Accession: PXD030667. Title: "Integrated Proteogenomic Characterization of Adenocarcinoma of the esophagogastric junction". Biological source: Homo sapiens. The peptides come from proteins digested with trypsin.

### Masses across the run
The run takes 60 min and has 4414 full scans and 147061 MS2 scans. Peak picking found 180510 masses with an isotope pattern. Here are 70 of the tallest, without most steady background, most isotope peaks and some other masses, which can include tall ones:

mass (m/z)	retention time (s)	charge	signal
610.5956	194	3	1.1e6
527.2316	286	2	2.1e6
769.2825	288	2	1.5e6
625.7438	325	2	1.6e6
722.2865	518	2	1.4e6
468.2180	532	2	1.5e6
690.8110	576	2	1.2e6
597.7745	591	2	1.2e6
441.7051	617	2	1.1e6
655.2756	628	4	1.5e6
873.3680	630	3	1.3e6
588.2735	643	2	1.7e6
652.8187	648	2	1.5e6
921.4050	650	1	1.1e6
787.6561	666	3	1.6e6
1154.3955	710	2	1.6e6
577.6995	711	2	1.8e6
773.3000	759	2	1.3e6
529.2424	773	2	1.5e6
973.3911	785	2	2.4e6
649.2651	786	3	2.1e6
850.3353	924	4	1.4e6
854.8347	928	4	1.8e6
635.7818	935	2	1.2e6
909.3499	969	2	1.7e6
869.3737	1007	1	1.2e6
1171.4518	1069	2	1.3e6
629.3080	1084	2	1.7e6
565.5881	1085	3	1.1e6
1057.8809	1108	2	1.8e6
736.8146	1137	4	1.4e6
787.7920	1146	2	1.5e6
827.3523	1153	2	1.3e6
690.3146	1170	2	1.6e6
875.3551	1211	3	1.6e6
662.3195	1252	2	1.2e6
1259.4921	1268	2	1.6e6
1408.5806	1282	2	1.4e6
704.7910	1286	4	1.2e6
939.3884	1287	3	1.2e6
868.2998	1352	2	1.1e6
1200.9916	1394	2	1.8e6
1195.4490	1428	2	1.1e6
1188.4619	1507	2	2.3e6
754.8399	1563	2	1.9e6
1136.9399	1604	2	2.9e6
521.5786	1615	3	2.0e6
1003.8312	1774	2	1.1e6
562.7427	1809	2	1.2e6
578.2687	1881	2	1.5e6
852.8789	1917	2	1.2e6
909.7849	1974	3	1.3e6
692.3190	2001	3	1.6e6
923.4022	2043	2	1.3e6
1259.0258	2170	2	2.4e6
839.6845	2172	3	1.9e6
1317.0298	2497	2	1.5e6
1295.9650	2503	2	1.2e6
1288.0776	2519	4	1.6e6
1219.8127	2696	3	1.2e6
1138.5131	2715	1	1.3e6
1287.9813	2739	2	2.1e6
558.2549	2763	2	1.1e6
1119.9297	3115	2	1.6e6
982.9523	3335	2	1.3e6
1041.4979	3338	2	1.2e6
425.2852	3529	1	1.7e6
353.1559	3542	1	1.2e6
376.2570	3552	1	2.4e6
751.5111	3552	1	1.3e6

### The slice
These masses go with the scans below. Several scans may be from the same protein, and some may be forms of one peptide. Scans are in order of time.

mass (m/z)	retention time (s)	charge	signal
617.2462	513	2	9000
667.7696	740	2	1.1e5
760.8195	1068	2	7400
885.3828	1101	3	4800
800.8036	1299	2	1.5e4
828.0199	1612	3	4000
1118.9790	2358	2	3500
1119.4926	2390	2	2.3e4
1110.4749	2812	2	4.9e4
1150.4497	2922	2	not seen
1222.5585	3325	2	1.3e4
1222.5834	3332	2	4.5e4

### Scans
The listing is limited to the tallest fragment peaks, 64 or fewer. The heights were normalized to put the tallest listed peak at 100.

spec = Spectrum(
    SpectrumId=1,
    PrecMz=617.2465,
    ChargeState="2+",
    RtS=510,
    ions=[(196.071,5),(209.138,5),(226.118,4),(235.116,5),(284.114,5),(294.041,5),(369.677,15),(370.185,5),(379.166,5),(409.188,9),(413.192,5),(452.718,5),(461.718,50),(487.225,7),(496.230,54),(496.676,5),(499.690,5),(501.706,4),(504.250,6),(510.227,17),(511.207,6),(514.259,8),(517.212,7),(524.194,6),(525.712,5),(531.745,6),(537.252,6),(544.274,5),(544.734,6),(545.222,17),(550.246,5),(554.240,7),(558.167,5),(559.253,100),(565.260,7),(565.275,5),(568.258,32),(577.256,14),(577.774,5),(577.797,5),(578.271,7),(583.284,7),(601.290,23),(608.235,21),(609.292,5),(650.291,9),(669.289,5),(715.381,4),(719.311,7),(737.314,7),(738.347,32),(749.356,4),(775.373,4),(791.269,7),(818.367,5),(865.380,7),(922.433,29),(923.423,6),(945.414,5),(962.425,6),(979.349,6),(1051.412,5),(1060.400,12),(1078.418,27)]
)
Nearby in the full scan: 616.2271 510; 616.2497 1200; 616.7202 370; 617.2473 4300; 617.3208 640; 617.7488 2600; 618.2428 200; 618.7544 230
Best hit: GSS[+79.9663]PSHSATSVH
Conf.: high
Other contenders: n/a
Source protein: Phosphatidylinositol-3-phosphate phosphatase MTMR1 (MTMR1, Q13613)
Labelled peaks:
369.677	y7^2
413.192	y8^2
452.718	y9-18^2
461.718	y9^2
496.230	y10-98^2
514.259	y5
545.222	y10^2
568.258	precursor-98^2
583.284	y6-18
601.290	y6
608.235	precursor-18^2
738.347	y7
791.269	b8
922.433	y9
979.349	b10
1060.400	b11-18
1078.418	b11

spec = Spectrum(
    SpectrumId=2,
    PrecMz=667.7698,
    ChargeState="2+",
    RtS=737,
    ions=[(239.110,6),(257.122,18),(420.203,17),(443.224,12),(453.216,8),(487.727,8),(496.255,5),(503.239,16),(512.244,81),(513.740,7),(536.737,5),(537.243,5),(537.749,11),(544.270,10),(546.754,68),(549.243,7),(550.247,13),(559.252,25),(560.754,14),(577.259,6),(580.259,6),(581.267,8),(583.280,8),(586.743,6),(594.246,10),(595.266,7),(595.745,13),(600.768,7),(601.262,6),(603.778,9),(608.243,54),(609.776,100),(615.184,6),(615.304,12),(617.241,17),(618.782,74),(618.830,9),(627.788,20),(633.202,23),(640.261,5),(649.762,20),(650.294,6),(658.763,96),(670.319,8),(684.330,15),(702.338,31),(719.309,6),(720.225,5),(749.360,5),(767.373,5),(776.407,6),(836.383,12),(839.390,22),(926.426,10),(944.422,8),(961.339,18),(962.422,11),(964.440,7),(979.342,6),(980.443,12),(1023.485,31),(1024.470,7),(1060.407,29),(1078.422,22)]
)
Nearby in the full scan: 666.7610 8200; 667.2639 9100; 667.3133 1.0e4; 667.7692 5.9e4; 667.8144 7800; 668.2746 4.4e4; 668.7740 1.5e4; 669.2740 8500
Relative to scan 1, this peptide measures about 101.05 Da heavier. The peaks in common include scan 1's b10 and b11. Moved by the same mass, divided by the ion's charge: scan 1's y5 to 615.304 (y6 here), y6 to 702.338 (y7 here), y7 to 839.390 (y8 here), y7^2 to 420.203 (y8^2 here), y9 to 1023.485 (y10 here).
Best hit: GSS[+79.9663]PSHSATSVHT
Conf.: high
Other contenders: n/a
Source protein: Phosphatidylinositol-3-phosphate phosphatase MTMR1 (MTMR1, Q13613)
Labelled peaks:
239.110	y2-18
257.122	y2
420.203	y8^2
443.224	y4
503.239	y10-18^2
512.244	y10^2
544.270	y5
546.754	y11-98^2
559.252	b12-98^2
581.267	int PSHSAT
586.743	y11-18^2
595.745	y11^2
608.243	b12^2
615.184	b6-18
615.304	y6
618.782	precursor-98^2
633.202	b6
658.763	precursor-18^2
684.330	y7-18
702.338	y7
720.225	b7
839.390	y8
926.426	y9
961.339	b10-18
979.342	b10
980.443	b11-98
1023.485	y10
1060.407	b11-18
1078.422	b11

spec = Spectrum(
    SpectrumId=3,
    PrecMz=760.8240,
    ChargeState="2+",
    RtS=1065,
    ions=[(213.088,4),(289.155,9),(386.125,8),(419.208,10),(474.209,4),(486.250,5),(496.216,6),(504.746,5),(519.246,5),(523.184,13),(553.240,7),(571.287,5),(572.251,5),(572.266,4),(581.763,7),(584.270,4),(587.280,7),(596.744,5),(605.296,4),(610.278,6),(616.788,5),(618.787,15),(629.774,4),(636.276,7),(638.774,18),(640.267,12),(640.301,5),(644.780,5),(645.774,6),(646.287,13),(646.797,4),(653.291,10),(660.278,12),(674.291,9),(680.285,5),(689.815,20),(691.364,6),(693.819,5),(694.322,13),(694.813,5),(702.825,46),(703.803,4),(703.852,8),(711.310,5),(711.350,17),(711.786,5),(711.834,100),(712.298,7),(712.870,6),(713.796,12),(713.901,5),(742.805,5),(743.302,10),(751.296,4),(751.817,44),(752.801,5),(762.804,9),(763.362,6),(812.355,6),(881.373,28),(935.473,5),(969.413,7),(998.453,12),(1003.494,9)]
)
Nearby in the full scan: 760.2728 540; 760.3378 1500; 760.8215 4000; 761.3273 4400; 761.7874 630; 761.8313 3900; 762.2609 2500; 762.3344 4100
Best hit: GSSPSHSATSVHTS[+79.9663]V
Conf.: fairly high
Other contenders: GSSPSHSATSVHT[+79.9663]SV (very low)
Positional isomers that this scan does not fully resolve.
Source protein: Phosphatidylinositol-3-phosphate phosphatase MTMR1 (MTMR1, Q13613)
Labelled peaks for the first candidate:
386.125	y3
523.184	y4
553.240	b6
596.744	y11^2
618.787	b13^2
636.276	y12-18^2
640.267	b7
653.291	b14-98^2
711.310	b8
711.834	precursor-98^2
751.817	precursor-18^2
812.355	b9
881.373	y8
998.453	b11

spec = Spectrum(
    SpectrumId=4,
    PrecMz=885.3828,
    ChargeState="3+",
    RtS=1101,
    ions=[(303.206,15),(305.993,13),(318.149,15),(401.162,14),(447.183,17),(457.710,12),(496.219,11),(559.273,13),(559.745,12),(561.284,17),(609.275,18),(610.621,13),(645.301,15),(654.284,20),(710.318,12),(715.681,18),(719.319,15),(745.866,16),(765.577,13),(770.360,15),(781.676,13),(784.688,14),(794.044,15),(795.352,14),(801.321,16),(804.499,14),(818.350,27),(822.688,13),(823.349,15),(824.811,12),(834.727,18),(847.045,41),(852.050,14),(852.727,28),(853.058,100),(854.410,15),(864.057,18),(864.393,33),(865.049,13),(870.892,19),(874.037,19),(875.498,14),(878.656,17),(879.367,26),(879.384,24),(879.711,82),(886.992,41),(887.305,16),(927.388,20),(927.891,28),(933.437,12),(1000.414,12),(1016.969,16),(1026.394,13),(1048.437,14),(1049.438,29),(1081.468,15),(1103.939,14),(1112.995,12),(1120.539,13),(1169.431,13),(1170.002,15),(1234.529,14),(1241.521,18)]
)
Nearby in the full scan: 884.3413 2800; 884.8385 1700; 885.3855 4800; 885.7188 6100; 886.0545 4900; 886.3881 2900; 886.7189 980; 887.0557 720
Best hit: STQIENQHQGAQDTSDLM[+15.9949]S[+79.9663]PSKR
Conf.: low
Other contenders: STQIENQHQGAQDTSDLM[+15.9949]SPS[+79.9663]KR (very low)
Positional isomers that this scan does not fully resolve.
Source protein: Integrator complex subunit 10 (INTS10, Q9NVR2)
Labelled peaks for the first candidate:
457.710	y7^2
559.273	b5
609.275	y10^2
654.284	y5
710.318	b13-18^2
719.319	b13^2
801.321	y6
822.688	y21^3
852.727	precursor-98^3
864.057	precursor-64^3
864.393	precursor-64^3+i
870.892	b16^2
879.384	precursor-18^3
879.711	precursor-17^3
927.388	y16^2
927.891	y16^2+i
1048.437	y18^2
1120.539	y20-98^2

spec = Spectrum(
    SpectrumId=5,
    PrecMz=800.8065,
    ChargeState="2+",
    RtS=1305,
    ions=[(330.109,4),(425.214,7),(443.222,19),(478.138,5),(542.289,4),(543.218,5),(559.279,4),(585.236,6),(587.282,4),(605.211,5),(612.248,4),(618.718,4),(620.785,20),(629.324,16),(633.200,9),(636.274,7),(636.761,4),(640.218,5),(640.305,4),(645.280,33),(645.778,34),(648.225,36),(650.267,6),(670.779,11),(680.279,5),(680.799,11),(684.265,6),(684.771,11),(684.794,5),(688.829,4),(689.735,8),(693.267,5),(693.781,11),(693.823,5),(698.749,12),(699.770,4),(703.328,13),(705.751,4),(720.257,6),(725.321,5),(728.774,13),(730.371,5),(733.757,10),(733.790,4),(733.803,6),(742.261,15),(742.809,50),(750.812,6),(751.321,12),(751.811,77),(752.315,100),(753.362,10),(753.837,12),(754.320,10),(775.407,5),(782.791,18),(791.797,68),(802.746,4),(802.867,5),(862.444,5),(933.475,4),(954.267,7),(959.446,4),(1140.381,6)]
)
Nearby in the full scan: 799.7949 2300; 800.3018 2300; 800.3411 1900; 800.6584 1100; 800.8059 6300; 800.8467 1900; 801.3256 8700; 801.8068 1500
Compared with scan 2, the neutral mass is about 266.07 Da heavier. The peaks in common include that scan's b6. Moved by the same mass, divided by the ion's charge: scan 2's y10^2 to 645.280 (y12^2 here), y11^2 to 728.774 (y13^2 here).
Best hit: GSS[+79.9663]PSHS[+79.9663]ATSVHTSV
Conf.: low
Other contenders: GSSPS[+79.9663]HS[+79.9663]ATSVHTSV (very low); GSS[+79.9663]PS[+79.9663]HSATSVHTSV (very low)
Positional isomers that this scan does not fully resolve.
Source protein: Phosphatidylinositol-3-phosphate phosphatase MTMR1 (MTMR1, Q13613)
Labelled peaks for the first candidate:
425.214	y4-18
443.222	y4
478.138	b5-18
542.289	y5
629.324	y6
633.200	b6
636.274	y12-18^2
645.280	y12^2
645.778	y12^2+i
648.225	b12^2
689.735	b13-18^2
693.267	b14-98^2
698.749	b13^2
728.774	y13^2
730.371	y7
742.261	b14^2
751.811	precursor-98^2
752.315	precursor-98^2+i
791.797	precursor-18^2
954.267	b9-18
1140.381	b11-18

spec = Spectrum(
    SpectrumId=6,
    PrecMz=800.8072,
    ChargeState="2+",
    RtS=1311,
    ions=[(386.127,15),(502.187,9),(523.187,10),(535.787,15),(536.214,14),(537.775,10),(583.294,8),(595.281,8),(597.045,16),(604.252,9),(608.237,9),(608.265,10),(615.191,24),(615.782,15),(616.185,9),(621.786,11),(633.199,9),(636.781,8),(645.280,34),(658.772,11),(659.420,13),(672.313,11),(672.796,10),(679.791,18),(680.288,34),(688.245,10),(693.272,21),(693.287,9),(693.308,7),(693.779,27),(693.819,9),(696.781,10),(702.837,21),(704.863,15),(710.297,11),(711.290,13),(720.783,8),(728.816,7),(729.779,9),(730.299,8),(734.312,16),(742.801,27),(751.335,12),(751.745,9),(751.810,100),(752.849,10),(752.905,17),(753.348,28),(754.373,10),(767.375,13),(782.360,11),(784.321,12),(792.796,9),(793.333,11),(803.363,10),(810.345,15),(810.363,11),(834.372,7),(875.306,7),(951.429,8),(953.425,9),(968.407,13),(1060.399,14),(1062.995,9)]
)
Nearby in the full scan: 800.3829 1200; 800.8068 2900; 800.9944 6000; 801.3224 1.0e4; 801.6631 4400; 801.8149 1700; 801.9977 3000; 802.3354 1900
Relative to scan 3, this peptide measures about 79.97 Da heavier. Recurring here: scan 3's y3 and y4. Shifted by that mass, divided by the ion's charge: that scan's b6 to 633.199, b13^2 to 658.772.
Best hit: GSS[+79.9663]PSHSATSVHTS[+79.9663]V
Conf.: medium
Other contenders: GSS[+79.9663]PSHSATSVHT[+79.9663]SV (very low); GS[+79.9663]SPSHSATSVHTS[+79.9663]V (very low)
Positional isomers that this scan does not fully resolve.
Source protein: Phosphatidylinositol-3-phosphate phosphatase MTMR1 (MTMR1, Q13613)
Labelled peaks for the first candidate:
386.127	y3
523.187	y4
604.252	y5-18
608.237	b12^2
615.191	b6-18
633.199	b6
645.280	y12^2
658.772	b13^2
679.791	y13-98^2
693.272	b14-98^2
693.287	b8-98
693.779	b14-98^2+i
751.810	precursor-98^2
810.345	y7
968.407	y9
1060.399	b11-18

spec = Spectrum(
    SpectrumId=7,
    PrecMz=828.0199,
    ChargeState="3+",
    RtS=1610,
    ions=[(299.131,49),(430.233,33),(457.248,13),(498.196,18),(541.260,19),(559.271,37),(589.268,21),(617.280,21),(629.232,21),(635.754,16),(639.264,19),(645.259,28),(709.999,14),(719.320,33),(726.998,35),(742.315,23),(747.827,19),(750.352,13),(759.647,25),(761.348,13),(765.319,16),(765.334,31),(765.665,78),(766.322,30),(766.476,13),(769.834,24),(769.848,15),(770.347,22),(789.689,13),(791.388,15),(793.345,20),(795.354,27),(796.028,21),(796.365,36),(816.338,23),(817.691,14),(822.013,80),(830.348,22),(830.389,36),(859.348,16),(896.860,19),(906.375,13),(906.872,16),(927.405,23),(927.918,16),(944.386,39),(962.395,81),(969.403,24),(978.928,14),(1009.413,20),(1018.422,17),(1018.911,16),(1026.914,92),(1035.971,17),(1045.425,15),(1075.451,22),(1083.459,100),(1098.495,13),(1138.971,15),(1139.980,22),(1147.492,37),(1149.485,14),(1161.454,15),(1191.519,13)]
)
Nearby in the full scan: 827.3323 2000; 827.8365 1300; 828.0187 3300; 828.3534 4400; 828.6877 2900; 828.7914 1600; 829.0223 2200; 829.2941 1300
Best hit: STQIENQHQGAQDTSDLMS[+79.9663]PSK
Conf.: medium
Other contenders: STQIENQHQGAQDTSDLMSPS[+79.9663]K (very low)
Positional isomers that this scan does not fully resolve.
Source protein: Integrator complex subunit 10 (INTS10, Q9NVR2)
Labelled peaks for the first candidate:
299.131	b3-18
430.233	b4
498.196	y4
541.260	b5-18
559.271	b5
589.268	b11-17^2
629.232	y5
635.754	y11-18^2
719.320	b13^2
742.315	y6
765.334	y20^3
765.665	y20^3+i
769.848	b14^2
770.347	b14^2+i
795.354	precursor-98^3
822.013	precursor-18^3
896.860	y16-17^2
927.405	b17^2
944.386	y8
962.395	y17^2
1018.422	y18-17^2
1026.914	y18^2
1045.425	y9
1083.459	y19^2
1098.495	y20-98^2
1138.971	y20-17^2
1147.492	y20^2

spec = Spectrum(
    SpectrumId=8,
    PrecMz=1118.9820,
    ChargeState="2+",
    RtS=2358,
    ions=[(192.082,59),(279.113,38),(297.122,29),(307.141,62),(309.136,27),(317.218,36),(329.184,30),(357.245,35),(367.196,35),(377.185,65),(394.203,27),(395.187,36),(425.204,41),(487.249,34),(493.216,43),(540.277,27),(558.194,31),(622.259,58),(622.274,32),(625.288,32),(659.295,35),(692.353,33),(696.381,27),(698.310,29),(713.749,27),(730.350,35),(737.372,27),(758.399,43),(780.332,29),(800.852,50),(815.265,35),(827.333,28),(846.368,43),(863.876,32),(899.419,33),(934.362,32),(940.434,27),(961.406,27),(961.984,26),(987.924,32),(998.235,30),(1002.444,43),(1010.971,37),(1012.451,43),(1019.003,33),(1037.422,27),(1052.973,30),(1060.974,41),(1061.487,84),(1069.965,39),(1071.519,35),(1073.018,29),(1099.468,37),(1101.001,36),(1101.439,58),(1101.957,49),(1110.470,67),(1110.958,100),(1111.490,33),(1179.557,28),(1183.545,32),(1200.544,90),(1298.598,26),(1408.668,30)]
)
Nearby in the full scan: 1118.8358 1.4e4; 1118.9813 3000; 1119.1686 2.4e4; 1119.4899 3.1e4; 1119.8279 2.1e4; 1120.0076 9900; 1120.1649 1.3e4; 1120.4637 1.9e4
Best hit: QPSVETLDS[+79.9663]PTGSHVEWC[+57.0215]K
Conf.: fairly high
Other contenders: n/a
Source protein: Phosphatidylinositol-3-phosphate phosphatase MTMR1 (MTMR1, Q13613)
Labelled peaks:
307.141	y2
394.203	b4-18
395.187	b4-17
493.216	y3
622.259	y4
625.288	b6-17
737.372	b7-18
863.876	b16-18^2
1002.444	y8
1037.422	b9
1110.470	precursor-17^2
1200.544	y10

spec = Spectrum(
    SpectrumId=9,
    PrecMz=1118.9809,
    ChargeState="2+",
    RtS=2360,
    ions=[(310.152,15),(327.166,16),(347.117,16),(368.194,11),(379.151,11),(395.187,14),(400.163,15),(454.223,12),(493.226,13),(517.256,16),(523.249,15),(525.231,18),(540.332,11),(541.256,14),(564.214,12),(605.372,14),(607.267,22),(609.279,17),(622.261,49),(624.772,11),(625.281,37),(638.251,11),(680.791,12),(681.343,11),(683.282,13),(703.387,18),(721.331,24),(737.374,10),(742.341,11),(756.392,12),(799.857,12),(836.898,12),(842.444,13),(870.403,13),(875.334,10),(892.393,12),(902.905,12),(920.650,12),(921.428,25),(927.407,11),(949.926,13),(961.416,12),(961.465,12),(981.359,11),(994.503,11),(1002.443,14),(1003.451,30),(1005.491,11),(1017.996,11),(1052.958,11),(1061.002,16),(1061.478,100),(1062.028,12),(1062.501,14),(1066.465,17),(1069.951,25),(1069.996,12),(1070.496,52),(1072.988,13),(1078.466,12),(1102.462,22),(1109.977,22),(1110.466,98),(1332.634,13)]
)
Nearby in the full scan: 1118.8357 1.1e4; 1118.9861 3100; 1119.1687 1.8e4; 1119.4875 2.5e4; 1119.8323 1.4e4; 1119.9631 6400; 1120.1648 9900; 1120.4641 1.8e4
Same precursor as scan 8 and at about the same time. Shared peaks include scan 8's y3, y4 and y8.
Best hit: QPSVETLDS[+79.9663]PTGSHVEWC[+57.0215]K
Conf.: low
Other contenders: QPSVETLDSPT[+79.9663]GSHVEWC[+57.0215]K (very low); QPSVETLDSPTGS[+79.9663]HVEWC[+57.0215]K (very low)
Positional isomers that this scan does not fully resolve.
Source protein: Phosphatidylinositol-3-phosphate phosphatase MTMR1 (MTMR1, Q13613)
Labelled peaks for the first candidate:
395.187	b4-17
493.226	y3
523.249	b5-18
541.256	b5
622.261	y4
625.281	b6-17
721.331	y5
737.374	b7-18
799.857	y14-98^2
870.403	b8
927.407	y7-18
1002.443	y8
1069.996	precursor-98^2
1109.977	precursor-18^2
1110.466	precursor-17^2

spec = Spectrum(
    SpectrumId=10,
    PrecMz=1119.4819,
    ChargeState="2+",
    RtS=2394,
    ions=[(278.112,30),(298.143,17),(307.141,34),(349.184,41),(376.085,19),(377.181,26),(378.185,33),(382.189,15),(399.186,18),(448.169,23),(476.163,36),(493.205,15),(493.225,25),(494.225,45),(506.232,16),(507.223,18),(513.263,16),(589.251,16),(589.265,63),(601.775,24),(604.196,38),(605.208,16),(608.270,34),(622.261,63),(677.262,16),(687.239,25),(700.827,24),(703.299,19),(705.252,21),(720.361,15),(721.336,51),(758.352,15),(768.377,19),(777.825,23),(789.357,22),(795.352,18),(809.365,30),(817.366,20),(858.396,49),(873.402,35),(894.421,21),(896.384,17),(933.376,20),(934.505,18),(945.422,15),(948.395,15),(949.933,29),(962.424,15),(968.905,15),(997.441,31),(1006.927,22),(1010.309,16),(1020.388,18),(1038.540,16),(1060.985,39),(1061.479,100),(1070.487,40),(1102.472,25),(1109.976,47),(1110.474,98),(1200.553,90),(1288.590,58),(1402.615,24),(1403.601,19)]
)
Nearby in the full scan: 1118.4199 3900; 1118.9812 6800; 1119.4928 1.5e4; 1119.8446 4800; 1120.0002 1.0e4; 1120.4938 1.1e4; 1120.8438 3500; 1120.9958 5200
Best hit: QPS[+79.9663]VETLDSPTGSHVEWC[+57.0215]K at M+1
Conf.: fairly high
Other contenders: n/a
Source protein: Phosphatidylinositol-3-phosphate phosphatase MTMR1 (MTMR1, Q13613)
Labelled peaks:
307.141	y2
476.163	int EWC[+57.0215]
493.225	y3
604.196	b5-17
622.261	y4
705.252	b6-17
721.336	y5
758.352	y13^2
858.396	y6
873.402	y15^2
933.376	b8-17
945.422	y7
1020.388	b9-17
1109.976	precursor-18^2
1110.474	precursor-17^2
1200.553	y10
1402.615	y12

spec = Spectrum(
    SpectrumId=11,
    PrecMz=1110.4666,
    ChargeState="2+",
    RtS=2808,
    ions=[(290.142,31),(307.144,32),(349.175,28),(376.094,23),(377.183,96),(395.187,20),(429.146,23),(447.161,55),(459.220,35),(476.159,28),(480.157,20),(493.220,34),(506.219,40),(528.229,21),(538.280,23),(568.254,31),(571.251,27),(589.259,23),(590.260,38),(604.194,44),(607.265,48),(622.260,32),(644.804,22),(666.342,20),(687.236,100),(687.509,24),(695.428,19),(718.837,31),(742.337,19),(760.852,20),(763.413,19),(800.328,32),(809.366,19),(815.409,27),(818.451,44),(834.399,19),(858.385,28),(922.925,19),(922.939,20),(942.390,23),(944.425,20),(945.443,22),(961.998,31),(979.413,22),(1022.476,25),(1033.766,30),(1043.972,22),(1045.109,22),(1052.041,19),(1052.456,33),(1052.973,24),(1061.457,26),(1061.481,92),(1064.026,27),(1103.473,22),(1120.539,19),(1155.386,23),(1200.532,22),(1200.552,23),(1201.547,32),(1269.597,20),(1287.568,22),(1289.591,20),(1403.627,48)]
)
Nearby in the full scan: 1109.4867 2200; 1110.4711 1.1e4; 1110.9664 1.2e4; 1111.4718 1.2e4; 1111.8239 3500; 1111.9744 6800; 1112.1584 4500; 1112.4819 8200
Against scan 8, this peptide measures about 17.03 Da lighter. Recurring here: that scan's y2, y3, y4 and y10.
Best hit: [-17.0265]-QPS[+79.9663]VETLDSPTGSHVEWC[+57.0215]K
Conf.: high
Other contenders: n/a
Source protein: Phosphatidylinositol-3-phosphate phosphatase MTMR1 (MTMR1, Q13613)
Labelled peaks:
307.144	y2
376.094	b3
377.183	b4-98
476.159	int EWC[+57.0215]
493.220	y3
506.219	b5-98
604.194	b5
607.265	b6-98
622.260	y4
687.236	b6-18
800.328	b7-18
858.385	y6
922.925	y16^2
945.443	y7
1061.481	precursor-98^2
1103.473	y9
1200.552	y10
1201.547	y10+i
1287.568	y11

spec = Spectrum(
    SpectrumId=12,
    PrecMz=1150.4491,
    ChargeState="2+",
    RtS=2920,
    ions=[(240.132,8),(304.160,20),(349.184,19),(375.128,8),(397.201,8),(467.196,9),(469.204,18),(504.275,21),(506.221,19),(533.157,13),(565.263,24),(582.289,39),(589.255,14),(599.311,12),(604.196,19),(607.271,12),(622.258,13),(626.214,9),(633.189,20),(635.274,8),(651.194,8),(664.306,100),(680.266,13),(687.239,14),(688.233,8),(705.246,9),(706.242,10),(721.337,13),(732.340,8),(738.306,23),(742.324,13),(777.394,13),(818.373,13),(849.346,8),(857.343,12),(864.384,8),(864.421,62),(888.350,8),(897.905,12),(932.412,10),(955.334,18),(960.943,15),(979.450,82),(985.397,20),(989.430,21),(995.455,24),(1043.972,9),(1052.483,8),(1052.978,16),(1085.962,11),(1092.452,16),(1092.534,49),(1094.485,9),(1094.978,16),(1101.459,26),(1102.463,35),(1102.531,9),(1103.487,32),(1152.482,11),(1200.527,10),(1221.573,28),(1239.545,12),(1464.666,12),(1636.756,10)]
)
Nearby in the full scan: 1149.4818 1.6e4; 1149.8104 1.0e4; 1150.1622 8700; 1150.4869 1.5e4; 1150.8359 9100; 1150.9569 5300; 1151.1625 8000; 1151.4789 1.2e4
Relative to scan 11, this peptide measures about 79.97 Da heavier. Shared peaks include scan 11's b5, y4, y9 and y10.
Best hit: [-17.0265]-QPS[+79.9663]VETLDS[+79.9663]PTGSHVEWC[+57.0215]K
Conf.: fairly high
Other contenders: n/a
Source protein: Phosphatidylinositol-3-phosphate phosphatase MTMR1 (MTMR1, Q13613)
Labelled peaks:
506.221	b5-98
604.196	b5
607.271	b6-98
622.258	y4
635.274	y11-98^2
687.239	b6-18
688.233	b6-17
705.246	b6
721.337	y5
864.384	y15-98^2
985.397	y8-17
1101.459	precursor-98^2
1103.487	y9
1200.527	y10

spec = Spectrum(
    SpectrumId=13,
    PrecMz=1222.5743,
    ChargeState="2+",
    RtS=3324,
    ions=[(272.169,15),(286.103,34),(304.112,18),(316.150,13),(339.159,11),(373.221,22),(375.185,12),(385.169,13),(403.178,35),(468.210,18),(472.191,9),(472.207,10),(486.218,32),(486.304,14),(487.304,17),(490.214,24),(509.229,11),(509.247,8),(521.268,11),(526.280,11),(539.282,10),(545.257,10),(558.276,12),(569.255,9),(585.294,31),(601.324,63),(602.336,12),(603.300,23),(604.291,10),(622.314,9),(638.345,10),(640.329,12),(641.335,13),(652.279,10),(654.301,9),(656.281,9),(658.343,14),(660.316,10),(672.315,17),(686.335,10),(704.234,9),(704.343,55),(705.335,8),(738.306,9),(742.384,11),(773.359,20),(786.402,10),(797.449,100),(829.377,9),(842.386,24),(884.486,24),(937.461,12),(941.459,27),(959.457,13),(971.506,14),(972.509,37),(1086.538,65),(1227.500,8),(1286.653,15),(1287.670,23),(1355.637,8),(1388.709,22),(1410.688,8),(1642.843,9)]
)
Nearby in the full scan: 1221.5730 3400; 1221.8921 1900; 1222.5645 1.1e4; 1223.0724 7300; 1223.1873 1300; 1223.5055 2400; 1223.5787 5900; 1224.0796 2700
Best hit: SSEVSLTSS[+79.9663]VTSLDSSPVDLTPR
Conf.: low
Other contenders: SSEVSLTS[+79.9663]SVTSLDSSPVDLTPR (very low); SSEVSLTSSVT[+79.9663]SLDSSPVDLTPR (very low)
Positional isomers that this scan does not fully resolve.
Source protein: 5'-AMP-activated protein kinase catalytic subunit alpha-1 (PRKAA1, Q13131)
Labelled peaks for the first candidate:
272.169	y2
286.103	b3-18
304.112	b3
316.150	int SEV
373.221	y3
375.185	a4
385.169	b4-18
403.178	b4
472.207	b5-18
486.304	y4
490.214	b5
585.294	b6-18
601.324	y5
603.300	b6
686.335	b7-18
704.343	b7
773.359	b8-18
797.449	y7
884.486	y8
959.457	b10-98
971.506	y9
972.509	y19-98^2
1086.538	y10
1227.500	b12-18
1286.653	y12
1642.843	y16-98

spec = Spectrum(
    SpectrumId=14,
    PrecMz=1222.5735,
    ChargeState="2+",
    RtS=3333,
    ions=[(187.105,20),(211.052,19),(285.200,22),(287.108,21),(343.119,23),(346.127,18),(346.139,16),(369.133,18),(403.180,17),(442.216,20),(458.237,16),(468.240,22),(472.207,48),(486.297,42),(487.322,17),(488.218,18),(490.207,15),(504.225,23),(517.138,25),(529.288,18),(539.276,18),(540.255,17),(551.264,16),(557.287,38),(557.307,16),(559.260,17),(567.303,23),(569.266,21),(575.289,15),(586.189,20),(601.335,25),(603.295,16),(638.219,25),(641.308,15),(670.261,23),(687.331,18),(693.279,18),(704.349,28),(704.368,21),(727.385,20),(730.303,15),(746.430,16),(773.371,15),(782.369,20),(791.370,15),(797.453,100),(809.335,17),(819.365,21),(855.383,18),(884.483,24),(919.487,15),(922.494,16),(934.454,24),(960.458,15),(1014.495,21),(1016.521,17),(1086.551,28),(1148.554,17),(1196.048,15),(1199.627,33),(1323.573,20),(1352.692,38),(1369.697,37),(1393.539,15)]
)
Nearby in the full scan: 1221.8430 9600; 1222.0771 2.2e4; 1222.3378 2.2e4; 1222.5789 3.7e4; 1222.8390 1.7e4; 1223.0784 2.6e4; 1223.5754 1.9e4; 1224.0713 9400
Best hit: SSEVSLTSSVTS[+79.9663]LDSSPVDLTPR
Conf.: fairly high
Other contenders: SSEVSLTSSVT[+79.9663]SLDSSPVDLTPR (very low)
Positional isomers that this scan does not fully resolve.
Source protein: 5'-AMP-activated protein kinase catalytic subunit alpha-1 (PRKAA1, Q13131)
Labelled peaks for the first candidate:
403.180	b4
472.207	b5-18
486.297	y4
490.207	b5
601.335	y5
603.295	b6
704.349	b7
773.371	b8-18
791.370	b8
797.453	y7
884.483	y8
1086.551	y10
1199.627	y11
1369.697	y13-98

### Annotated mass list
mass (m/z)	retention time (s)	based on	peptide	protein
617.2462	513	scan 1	GSS[+79.9663]PSHSATSVH	MTMR1
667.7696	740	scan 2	GSS[+79.9663]PSHSATSVHT	MTMR1
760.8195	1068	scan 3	GSSPSHSATSVHTS[+79.9663]V (site uncertain)	MTMR1
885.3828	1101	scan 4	STQIENQHQGAQDTSDLM[+15.9949]S[+79.9663]PSKR (site uncertain)	INTS10
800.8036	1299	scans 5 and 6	GSS[+79.9663]PSHSATSVHTS[+79.9663]V (site uncertain)	MTMR1
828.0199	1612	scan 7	STQIENQHQGAQDTSDLMS[+79.9663]PSK (site uncertain)	INTS10
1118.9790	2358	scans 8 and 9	QPSVETLDS[+79.9663]PTGSHVEWC[+57.0215]K	MTMR1
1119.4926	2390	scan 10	QPS[+79.9663]VETLDSPTGSHVEWC[+57.0215]K at M+1	MTMR1
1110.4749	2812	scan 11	[-17.0265]-QPS[+79.9663]VETLDSPTGSHVEWC[+57.0215]K	MTMR1
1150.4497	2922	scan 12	[-17.0265]-QPS[+79.9663]VETLDS[+79.9663]PTGSHVEWC[+57.0215]K	MTMR1
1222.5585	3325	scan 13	SSEVSLTSS[+79.9663]VTSLDSSPVDLTPR (site uncertain)	PRKAA1
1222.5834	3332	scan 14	SSEVSLTSSVTS[+79.9663]LDSSPVDLTPR (site uncertain)	PRKAA1

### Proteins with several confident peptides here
- Scans 1, 2, 3, 5, 6, 8, 9, 10, 11 and 12: 4 peptides of Phosphatidylinositol-3-phosphate phosphatase MTMR1 (MTMR1, Q13613). These scans cover residues 41-59 and 651-665 of its 665 residues.
- Scans 4 and 7: 2 peptides of Integrator complex subunit 10 (INTS10, Q9NVR2). These scans cover residues 213-235 of its 710 residues.